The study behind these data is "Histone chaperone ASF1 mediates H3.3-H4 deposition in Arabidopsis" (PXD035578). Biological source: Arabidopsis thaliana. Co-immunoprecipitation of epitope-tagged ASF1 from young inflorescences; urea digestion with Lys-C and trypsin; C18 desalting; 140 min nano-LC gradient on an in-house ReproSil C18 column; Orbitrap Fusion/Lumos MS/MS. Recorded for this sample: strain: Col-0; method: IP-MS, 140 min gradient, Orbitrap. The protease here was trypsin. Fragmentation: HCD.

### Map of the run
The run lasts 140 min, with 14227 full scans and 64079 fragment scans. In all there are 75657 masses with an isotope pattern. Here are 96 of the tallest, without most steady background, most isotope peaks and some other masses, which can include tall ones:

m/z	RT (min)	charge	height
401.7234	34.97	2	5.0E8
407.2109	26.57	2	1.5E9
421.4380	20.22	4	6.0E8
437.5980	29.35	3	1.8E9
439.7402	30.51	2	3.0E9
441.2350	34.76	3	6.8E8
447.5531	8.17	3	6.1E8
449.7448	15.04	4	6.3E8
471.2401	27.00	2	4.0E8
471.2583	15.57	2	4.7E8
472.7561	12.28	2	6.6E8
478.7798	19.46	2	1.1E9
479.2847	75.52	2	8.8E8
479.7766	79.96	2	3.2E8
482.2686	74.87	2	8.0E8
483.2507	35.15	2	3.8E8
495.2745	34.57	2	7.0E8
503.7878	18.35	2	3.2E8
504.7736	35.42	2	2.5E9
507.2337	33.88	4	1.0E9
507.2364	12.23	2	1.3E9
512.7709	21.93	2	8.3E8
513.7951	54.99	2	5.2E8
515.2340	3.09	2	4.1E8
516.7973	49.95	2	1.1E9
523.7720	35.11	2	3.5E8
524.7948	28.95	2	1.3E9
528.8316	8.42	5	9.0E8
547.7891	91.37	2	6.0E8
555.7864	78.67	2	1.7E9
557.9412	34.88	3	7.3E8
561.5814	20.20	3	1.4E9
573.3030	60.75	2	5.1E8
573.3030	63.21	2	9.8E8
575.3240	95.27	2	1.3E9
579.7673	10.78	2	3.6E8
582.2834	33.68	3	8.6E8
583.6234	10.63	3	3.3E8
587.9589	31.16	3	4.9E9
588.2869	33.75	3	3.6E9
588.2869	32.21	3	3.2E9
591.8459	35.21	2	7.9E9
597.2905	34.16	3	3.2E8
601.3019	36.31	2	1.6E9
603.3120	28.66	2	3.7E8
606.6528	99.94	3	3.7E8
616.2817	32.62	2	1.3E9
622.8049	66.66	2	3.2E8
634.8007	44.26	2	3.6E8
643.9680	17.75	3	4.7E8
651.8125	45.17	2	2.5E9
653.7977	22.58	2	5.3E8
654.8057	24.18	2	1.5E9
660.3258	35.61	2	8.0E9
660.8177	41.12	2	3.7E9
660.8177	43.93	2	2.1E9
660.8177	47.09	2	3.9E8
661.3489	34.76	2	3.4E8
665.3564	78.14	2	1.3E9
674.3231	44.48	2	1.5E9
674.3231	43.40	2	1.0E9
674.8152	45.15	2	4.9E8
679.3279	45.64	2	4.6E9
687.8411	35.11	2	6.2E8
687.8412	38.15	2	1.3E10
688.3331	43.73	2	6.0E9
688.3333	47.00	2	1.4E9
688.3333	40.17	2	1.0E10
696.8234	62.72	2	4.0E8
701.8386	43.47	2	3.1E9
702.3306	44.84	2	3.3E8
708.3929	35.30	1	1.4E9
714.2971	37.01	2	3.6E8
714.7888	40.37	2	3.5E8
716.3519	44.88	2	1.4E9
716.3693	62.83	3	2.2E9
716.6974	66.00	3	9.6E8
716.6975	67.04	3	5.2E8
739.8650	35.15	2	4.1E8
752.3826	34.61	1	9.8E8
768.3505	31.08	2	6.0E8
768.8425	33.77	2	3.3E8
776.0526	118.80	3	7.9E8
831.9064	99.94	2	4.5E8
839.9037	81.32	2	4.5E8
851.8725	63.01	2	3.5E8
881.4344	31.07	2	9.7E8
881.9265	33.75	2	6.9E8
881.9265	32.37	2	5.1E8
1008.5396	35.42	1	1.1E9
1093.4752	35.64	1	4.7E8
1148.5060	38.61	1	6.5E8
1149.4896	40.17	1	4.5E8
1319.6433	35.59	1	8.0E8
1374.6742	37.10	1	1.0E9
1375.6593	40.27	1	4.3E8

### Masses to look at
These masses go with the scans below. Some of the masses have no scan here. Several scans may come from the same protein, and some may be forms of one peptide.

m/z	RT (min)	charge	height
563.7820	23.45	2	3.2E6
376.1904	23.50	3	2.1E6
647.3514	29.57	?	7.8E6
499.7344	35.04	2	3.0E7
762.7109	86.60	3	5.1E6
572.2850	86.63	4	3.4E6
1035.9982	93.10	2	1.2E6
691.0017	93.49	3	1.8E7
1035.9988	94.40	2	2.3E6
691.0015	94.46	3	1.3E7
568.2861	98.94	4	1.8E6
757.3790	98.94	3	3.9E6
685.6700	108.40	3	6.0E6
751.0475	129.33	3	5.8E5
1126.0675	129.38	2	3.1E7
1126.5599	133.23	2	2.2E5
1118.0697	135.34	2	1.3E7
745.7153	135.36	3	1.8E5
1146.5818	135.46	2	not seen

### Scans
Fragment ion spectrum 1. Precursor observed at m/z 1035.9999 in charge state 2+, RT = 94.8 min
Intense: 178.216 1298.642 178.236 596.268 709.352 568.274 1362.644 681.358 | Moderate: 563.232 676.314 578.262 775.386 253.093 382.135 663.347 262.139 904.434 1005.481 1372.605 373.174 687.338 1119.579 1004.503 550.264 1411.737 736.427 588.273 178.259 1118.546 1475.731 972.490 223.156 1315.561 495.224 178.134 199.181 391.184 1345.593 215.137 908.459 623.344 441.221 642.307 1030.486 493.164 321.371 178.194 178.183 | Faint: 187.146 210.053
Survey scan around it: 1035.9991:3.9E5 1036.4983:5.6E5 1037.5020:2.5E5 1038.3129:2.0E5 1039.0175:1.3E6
Putative IDs:
1) LTEDHIPM[Oxidation]LTEVLGDEDK (99%)
Labelled peaks: a2 = 187.146 | b2 = 215.137 | y2 = 262.139 | y3-H2O = 373.174 | internal-EDH = 382.135 | y3 = 391.184 | internal-EDHI = 495.224 | y5 = 563.232 | a5 = 568.274 | b5-H2O = 578.262 | internal-PM[Oxidation]LTE = 588.273 | b5 = 596.268 | y6 = 676.314 | a6 = 681.358 | internal-PM[Oxidation]LTEV = 687.338 | b6 = 709.352 | y7 = 775.386 | y8 = 904.434 | y9 = 1005.481 | y10 = 1118.546 | y12-CH4SO = 1298.642 | y12 = 1362.644 | y13-CH4SO = 1411.737 | y13 = 1475.731

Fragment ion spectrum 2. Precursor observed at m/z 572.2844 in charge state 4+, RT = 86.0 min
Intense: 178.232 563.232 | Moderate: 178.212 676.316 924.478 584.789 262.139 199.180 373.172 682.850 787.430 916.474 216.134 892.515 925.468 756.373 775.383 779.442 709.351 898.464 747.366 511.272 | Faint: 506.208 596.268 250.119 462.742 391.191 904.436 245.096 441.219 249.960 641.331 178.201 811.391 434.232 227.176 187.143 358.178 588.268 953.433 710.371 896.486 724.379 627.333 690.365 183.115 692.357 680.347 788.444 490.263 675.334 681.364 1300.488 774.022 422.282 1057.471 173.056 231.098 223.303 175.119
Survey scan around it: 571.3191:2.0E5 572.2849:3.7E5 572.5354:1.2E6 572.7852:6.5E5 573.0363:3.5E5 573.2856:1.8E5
Against scan 1, the neutral mass is about 215.12 Da heavier. Recurring here: scan 1's y2, y5, y6, y7 and y8. Shifted by that mass: scan 1's b5 to 811.391 (b7 here), b6 to 924.478 (b8 here).
Putative IDs:
1) SKLTEDHIPM[Oxidation]LTEVLGDEDK (99%)
Labelled peaks: b2 = 216.134 | y4-NH3(2+) = 245.096 | y2 = 262.139 | internal-IPM[Oxidation] = 358.178 | y3-H2O = 373.172 | b8(2+) = 462.742 | y4 = 506.208 | b9(2+) = 511.272 | y5 = 563.232 | b10(2+) = 584.789 | internal-PM[Oxidation]LTE = 588.268 | b11(2+) = 641.331 | y6 = 676.316 | b12-H2O(2+) = 682.850 | b13-H2O(2+) = 747.366 | b13(2+) = 756.373 | y7 = 775.383 | b7 = 811.391 | a8 = 896.486 | y8 = 904.436 | b8 = 924.478

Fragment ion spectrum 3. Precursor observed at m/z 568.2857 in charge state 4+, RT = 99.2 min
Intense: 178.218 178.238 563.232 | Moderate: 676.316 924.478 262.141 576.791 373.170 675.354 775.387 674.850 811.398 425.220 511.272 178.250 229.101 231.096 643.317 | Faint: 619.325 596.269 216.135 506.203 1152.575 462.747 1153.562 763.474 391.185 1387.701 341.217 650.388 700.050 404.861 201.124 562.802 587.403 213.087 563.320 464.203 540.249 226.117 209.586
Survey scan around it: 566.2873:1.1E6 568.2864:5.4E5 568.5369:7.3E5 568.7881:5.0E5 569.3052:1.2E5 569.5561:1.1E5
Against scan 2, the neutral mass is about 15.99 Da lighter. The peaks in common include scan 2's b7, b8, b8(2+), b9(2+), y2, y5, y6 and y7. Shifted by that mass, divided by the ion's charge: that scan's b10(2+) to 576.791.
Putative IDs:
1) SKLTEDHIPMLTEVLGDEDK (99%)
Labelled peaks: b2 = 216.135 | y2 = 262.141 | y3-H2O = 373.170 | y3 = 391.185 | b8(2+) = 462.747 | b9(2+) = 511.272 | y5 = 563.232 | b10(2+) = 576.791 | b12-H2O(2+) = 674.850 | b12-H2O(2+) iso1 = 675.354 | y6 = 676.316 | y7 = 775.387 | b7 = 811.398 | b8 = 924.478 | b10 = 1152.575

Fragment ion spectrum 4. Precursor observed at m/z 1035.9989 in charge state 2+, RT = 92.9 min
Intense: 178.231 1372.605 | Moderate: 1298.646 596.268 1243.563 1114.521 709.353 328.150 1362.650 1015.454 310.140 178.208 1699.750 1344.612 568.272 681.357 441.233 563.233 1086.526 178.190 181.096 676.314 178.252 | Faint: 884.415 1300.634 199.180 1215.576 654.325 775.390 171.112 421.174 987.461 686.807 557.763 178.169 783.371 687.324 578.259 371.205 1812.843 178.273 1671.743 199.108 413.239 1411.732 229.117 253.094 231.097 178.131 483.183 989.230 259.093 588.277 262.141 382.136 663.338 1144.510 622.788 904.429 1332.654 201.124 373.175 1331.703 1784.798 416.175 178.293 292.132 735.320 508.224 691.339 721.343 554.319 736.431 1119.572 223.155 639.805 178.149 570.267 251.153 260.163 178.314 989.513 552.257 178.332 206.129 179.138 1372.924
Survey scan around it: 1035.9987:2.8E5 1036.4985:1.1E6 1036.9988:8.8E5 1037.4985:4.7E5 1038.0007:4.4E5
Same precursor as scan 1, but 2 min earlier. The peaks in common include that scan's b5, b6, y2, y5, y6, y7, y8 and y12.
Putative IDs:
1) LTEDHIPM[Oxidation]LTEVLGDEDK (90%)
Labelled peaks: y2 = 262.141 | y3-H2O = 373.175 | y5 = 563.233 | a5 = 568.272 | b5-H2O = 578.259 | b5 = 596.268 | b11-H2O(2+) = 639.805 | y6 = 676.314 | a6 = 681.357 | b6-H2O = 691.339 | b6 = 709.353 | y7 = 775.390 | y8 = 904.429 | y9-H2O = 987.461 | y12-CH4SO = 1298.646 | y12 = 1362.650 | y13-CH4SO = 1411.732
Apparently also in the isolation window: VDRPADETMVEEPTEIIGA [z=2] - y3 = 260.163 | b3 = 371.205 | b6 = 654.325 | b8 = 884.415 | b9 = 1015.454 | b10 = 1114.521 | b11 = 1243.563 | b12 = 1372.605 | b15 = 1699.750 | b16 = 1812.843

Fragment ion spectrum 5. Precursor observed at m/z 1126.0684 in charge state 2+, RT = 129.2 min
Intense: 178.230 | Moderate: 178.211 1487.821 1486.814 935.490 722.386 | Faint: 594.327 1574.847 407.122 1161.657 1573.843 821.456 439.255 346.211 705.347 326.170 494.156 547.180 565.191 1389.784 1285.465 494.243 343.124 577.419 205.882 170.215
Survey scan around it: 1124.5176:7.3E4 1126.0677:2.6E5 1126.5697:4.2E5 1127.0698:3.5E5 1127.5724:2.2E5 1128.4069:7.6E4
Putative IDs:
1) ASM[Oxidation]GSDLSPLDLINVQTFAQK (99%)
Labelled peaks: internal-PLD = 326.170 | y3 = 346.211 | internal-M[Oxidation]GSD = 407.122 | internal-PLDL = 439.255 | b6-H2O = 547.180 | b6 = 565.191 | y5 = 594.327 | y6-NH3 = 705.347 | y6 = 722.386 | y7 = 821.456 | y8 = 935.490 | y10 = 1161.657 | y12 = 1389.784 | y13 = 1486.814 | y13 iso1 = 1487.821 | y14 = 1573.843 | y14 iso1 = 1574.847

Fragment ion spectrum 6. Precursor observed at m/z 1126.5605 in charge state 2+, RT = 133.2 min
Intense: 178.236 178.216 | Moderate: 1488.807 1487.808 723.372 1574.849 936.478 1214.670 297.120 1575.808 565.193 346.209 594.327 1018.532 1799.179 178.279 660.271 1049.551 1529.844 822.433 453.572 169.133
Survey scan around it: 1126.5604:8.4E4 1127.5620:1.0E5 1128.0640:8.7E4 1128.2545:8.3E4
Compared with scan 5, this peptide measures about 0.98 Da heavier. Recurring here: scan 5's b6, y3 and y5. Moved by the same mass: scan 5's y6 to 723.372, y7 to 822.433, y8 to 936.478, y13 to 1487.808, y14 to 1574.849.
Putative IDs:
1) ASM[Oxidation]GSDLSPLDLINVQ[Deamidated]TFAQK (85%)
2) another sequence or form (15%)
Labelled peaks: y3 = 346.209 | b6 = 565.193 | y5 = 594.327 | b7-H2O = 660.271 | y6 = 723.372 | y7 = 822.433 | y8 = 936.478 | y9 = 1049.551 | y13 = 1487.808 | y13 iso1 = 1488.807 | y14 = 1574.849

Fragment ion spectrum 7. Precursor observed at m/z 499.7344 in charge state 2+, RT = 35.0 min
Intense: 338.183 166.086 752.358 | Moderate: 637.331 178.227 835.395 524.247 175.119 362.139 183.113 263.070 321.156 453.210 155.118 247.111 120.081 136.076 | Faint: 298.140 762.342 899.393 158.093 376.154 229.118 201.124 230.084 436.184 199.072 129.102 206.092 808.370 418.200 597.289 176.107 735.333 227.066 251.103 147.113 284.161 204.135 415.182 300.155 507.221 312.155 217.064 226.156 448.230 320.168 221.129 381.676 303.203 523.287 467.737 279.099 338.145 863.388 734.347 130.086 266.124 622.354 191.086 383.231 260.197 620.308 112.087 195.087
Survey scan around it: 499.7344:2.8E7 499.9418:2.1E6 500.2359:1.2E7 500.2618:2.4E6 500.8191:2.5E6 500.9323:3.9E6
Putative IDs:
1) VM[Oxidation]DLADYR (99%)
Labelled peaks: immonium R-NH3 = 112.087 | immonium Y = 136.076 | y1-NH3 = 158.093 | y1 = 175.119 | b2-CH4SO = 183.113 | internal-DL-CO = 201.124 | internal-DL = 229.118 | b2 = 247.111 | internal-DY-CO = 251.103 | internal-M[Oxidation]D = 263.070 | internal-DY = 279.099 | b3-CH4SO = 298.140 | internal-DLA = 300.155 | y2-NH3 = 321.156 | y2 = 338.183 | b3 = 362.139 | internal-M[Oxidation]DL = 376.154 | internal-DLAD = 415.182 | y3-NH3 = 436.184 | y3 = 453.210 | precursor-CH4SO(2+) = 467.737 | y4-NH3 = 507.221 | y4 = 524.247 | b6-CH4SO = 597.289 | y5-NH3 = 620.308 | y5 = 637.331 | y6-H2O = 734.347 | y6-NH3 = 735.333 | y6 = 752.358 | y7-CH4SO = 835.395 | y7 = 899.393

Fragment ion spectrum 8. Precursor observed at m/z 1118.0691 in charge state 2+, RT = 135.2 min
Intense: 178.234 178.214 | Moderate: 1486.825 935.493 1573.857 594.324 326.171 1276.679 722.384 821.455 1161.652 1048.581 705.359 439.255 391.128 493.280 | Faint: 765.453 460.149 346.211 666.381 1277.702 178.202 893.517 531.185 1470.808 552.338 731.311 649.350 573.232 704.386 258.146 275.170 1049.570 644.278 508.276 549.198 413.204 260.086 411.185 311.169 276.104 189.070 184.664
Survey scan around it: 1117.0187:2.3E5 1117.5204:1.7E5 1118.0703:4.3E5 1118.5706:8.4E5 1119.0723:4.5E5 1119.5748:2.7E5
Compared with scan 5, the neutral mass is about 16.00 Da lighter. The peaks in common include that scan's y3, y5, y6, y7, y8, y10, y13 and y14. Moved by the same mass: scan 5's b6 to 549.198.
Putative IDs:
1) ASMGSDLSPLDLINVQTFAQK (99%)
Labelled peaks: y2-NH3 = 258.146 | internal-GSD = 260.086 | y2 = 275.170 | internal-SMG = 276.104 | internal-PLD = 326.171 | y3 = 346.211 | internal-MGSD = 391.128 | internal-DLSP = 413.204 | internal-PLDL = 439.255 | y4 = 493.280 | b6-H2O = 531.185 | b6 = 549.198 | internal-PLDLI = 552.338 | y5 = 594.324 | b7-H2O = 644.278 | internal-PLDLIN = 666.381 | y6-NH3 = 705.359 | y6 = 722.384 | b8-H2O = 731.311 | y7 = 821.455 | y8 = 935.493 | y9 = 1048.581 | y10 = 1161.652 | y11 = 1276.679 | y13 = 1486.825 | y14 = 1573.857

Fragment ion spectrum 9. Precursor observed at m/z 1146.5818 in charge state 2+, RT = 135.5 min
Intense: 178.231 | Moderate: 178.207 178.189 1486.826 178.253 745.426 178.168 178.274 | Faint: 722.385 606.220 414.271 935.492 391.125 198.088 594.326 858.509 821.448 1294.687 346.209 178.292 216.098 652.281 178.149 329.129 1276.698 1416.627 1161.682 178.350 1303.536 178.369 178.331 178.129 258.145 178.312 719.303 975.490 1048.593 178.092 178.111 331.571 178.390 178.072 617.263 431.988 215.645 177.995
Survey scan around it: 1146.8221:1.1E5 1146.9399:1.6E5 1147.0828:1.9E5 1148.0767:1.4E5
Against scan 8, this peptide measures about 57.03 Da heavier. The peaks in common include scan 8's y3, y5, y6, y7, y8, y11 and y13. Shifted by that mass: that scan's b6 to 606.220.
Putative IDs:
1) [Carbamidomethyl]-ASMGSDLSPLDLINVQTFAQK (75%)
2) another sequence or form (25%)
Labelled peaks: b2-H2O = 198.088 | b2 = 216.098 | y2-NH3 = 258.145 | b3-H2O = 329.129 | y3 = 346.209 | y5 = 594.326 | b6 = 606.220 | b7 = 719.303 | y6 = 722.385 | y7 = 821.448 | y8 = 935.492 | y11 = 1276.698 | y13 = 1486.826

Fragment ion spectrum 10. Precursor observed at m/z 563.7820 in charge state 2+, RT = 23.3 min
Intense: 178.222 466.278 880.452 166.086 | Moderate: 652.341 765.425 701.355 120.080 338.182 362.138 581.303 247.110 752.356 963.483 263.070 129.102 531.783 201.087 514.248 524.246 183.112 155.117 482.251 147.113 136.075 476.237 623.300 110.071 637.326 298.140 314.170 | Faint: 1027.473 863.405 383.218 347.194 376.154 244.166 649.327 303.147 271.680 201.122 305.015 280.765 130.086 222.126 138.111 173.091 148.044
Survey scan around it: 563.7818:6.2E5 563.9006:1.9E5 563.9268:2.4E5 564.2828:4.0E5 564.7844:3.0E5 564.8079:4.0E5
Relative to scan 7, this peptide measures about 128.10 Da heavier. The peaks in common include that scan's b2 and b3. Moved by the same mass: that scan's y2 to 466.278 (y3 here), y3 to 581.303 (y4 here), y4 to 652.341 (y5 here), y5 to 765.425 (y6 here), y6 to 880.452 (y7 here).
Putative IDs:
1) VM[Oxidation]DLADYRK (99%)
Labelled peaks: y1-H2O = 129.102 | y1-NH3 = 130.086 | immonium Y = 136.075 | y1 = 147.113 | b2-CH4SO = 183.112 | b2 = 247.110 | b3-CH4SO = 298.140 | b3 = 362.138 | internal-M[Oxidation]DL = 376.154 | y6(2+) = 383.218 | y3 = 466.278 | y8-CH4SO(2+) = 482.251 | y8(2+) = 514.248 | precursor-CH4SO(2+) = 531.783 | y4 = 581.303 | y5 = 652.341 | y6 = 765.425 | y7 = 880.452 | y8-CH4SO = 963.483

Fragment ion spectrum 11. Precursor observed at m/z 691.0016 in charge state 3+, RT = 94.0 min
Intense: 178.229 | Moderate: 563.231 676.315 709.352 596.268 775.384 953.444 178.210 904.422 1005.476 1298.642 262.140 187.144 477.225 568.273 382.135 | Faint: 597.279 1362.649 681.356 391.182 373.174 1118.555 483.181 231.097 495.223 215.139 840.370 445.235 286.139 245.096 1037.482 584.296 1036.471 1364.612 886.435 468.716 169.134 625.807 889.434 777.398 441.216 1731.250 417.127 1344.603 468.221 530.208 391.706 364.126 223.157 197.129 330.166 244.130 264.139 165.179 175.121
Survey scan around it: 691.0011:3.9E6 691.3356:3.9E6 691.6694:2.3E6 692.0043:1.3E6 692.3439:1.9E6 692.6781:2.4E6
Same neutral mass as scan 4, in a different charge state. The peaks in common include scan 4's b5, b6, y2, y5, y6, y7, y8 and y12.
Putative IDs:
1) LTEDHIPM[Oxidation]LTEVLGDEDK (99%)
Labelled peaks: a2 = 187.144 | b2-H2O = 197.129 | b2 = 215.139 | internal-TE = 231.097 | y2-H2O = 244.130 | y4-NH3(2+) = 245.096 | y2 = 262.140 | internal-LGD = 286.139 | internal-TEV = 330.166 | internal-EDH-H2O = 364.126 | y3-H2O = 373.174 | internal-EDH = 382.135 | y3 = 391.182 | internal-GDED = 417.127 | b8-H2O(2+) = 468.221 | b8(2+) = 477.225 | internal-TEDH = 483.181 | internal-EDHI = 495.223 | y5 = 563.231 | a5 = 568.273 | b10(2+) = 584.296 | b5 = 596.268 | y6 = 676.315 | a6 = 681.356 | b6 = 709.352 | y7 = 775.384 | y8 = 904.422 | b8 = 953.444 | y9 = 1005.476 | y10 = 1118.555 | y12-CH4SO = 1298.642 | y12 = 1362.649

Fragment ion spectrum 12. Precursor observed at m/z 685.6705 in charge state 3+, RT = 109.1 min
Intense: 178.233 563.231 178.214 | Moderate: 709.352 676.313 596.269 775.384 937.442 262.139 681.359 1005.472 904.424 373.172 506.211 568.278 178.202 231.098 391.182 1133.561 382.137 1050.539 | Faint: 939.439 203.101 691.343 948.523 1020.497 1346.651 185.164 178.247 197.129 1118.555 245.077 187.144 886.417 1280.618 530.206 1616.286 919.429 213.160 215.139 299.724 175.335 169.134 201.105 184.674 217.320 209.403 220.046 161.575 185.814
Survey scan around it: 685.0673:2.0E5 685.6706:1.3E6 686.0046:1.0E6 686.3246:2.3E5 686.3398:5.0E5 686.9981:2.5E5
Compared with scan 11, this peptide measures about 15.99 Da lighter. The peaks in common include scan 11's y2, y3, y5, y6, y7, y8, y9 and y10. Moved by the same mass: scan 11's b8 to 937.442, y12 to 1346.651.
Putative IDs:
1) LTEDHIPMLTEVLGDEDK (99%)
Labelled peaks: internal-VL-CO = 185.164 | a2 = 187.144 | b2-H2O = 197.129 | internal-TE-CO = 203.101 | internal-VL = 213.160 | b2 = 215.139 | internal-TE = 231.098 | internal-ED = 245.077 | y2 = 262.139 | y3-H2O = 373.172 | internal-EDH = 382.137 | y3 = 391.182 | y4 = 506.211 | y5 = 563.231 | b5 = 596.269 | y6 = 676.313 | a6 = 681.359 | b6-H2O = 691.343 | b6 = 709.352 | y7 = 775.384 | y8-H2O = 886.417 | y8 = 904.424 | b8-H2O = 919.429 | b8 = 937.442 | y9 = 1005.472 | b9 = 1050.539 | y10 = 1118.555 | b10-H2O = 1133.561 | b11 = 1280.618 | y12 = 1346.651

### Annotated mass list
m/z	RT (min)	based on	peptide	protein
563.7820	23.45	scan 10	VM[Oxidation]DLADYRK	Nucleolar protein 56 (A0A178WNA8)
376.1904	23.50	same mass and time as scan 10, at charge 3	VM[Oxidation]DLADYRK	Nucleolar protein 56 (A0A178WNA8)
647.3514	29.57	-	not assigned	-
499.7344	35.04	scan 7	VM[Oxidation]DLADYR	Nucleolar protein 56 (A0A178WNA8)
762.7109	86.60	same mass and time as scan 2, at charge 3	SKLTEDHIPM[Oxidation]LTEVLGDEDK	Nucleolar protein 56 (A0A178WNA8)
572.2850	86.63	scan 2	SKLTEDHIPM[Oxidation]LTEVLGDEDK	Nucleolar protein 56 (A0A178WNA8)
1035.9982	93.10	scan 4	LTEDHIPM[Oxidation]LTEVLGDEDK	Nucleolar protein 56 (A0A178WNA8)
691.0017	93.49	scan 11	LTEDHIPM[Oxidation]LTEVLGDEDK	Nucleolar protein 56 (A0A178WNA8)
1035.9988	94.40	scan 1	LTEDHIPM[Oxidation]LTEVLGDEDK	Nucleolar protein 56 (A0A178WNA8)
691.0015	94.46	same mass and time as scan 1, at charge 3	LTEDHIPM[Oxidation]LTEVLGDEDK	Nucleolar protein 56 (A0A178WNA8)
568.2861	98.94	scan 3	SKLTEDHIPMLTEVLGDEDK	Nucleolar protein 56 (A0A178WNA8)
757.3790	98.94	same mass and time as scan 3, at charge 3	SKLTEDHIPMLTEVLGDEDK	Nucleolar protein 56 (A0A178WNA8)
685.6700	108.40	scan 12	LTEDHIPMLTEVLGDEDK	Nucleolar protein 56 (A0A178WNA8)
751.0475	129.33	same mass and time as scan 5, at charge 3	ASM[Oxidation]GSDLSPLDLINVQTFAQK	Nucleolar protein 56 (A0A178WNA8)
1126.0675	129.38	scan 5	ASM[Oxidation]GSDLSPLDLINVQTFAQK	Nucleolar protein 56 (A0A178WNA8)
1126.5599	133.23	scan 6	ASM[Oxidation]GSDLSPLDLINVQ[Deamidated]TFAQK	Nucleolar protein 56 (A0A178WNA8)
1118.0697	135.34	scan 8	ASMGSDLSPLDLINVQTFAQK	Nucleolar protein 56 (A0A178WNA8)
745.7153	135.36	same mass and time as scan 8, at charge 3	ASMGSDLSPLDLINVQTFAQK	Nucleolar protein 56 (A0A178WNA8)
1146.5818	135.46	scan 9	[Carbamidomethyl]-ASMGSDLSPLDLINVQTFAQK (uncertain)	Nucleolar protein 56 (A0A178WNA8), if the peptide is right

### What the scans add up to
- Scans 1, 2, 3, 4, 5, 6, 7, 8, 10, 11 and 12: 5 peptides of Nucleolar protein 56 (At1g56110, A0A178WNA8). These scans cover residues 224-243 and 253-282 of its 522 residues. Scan 9 may belong here too.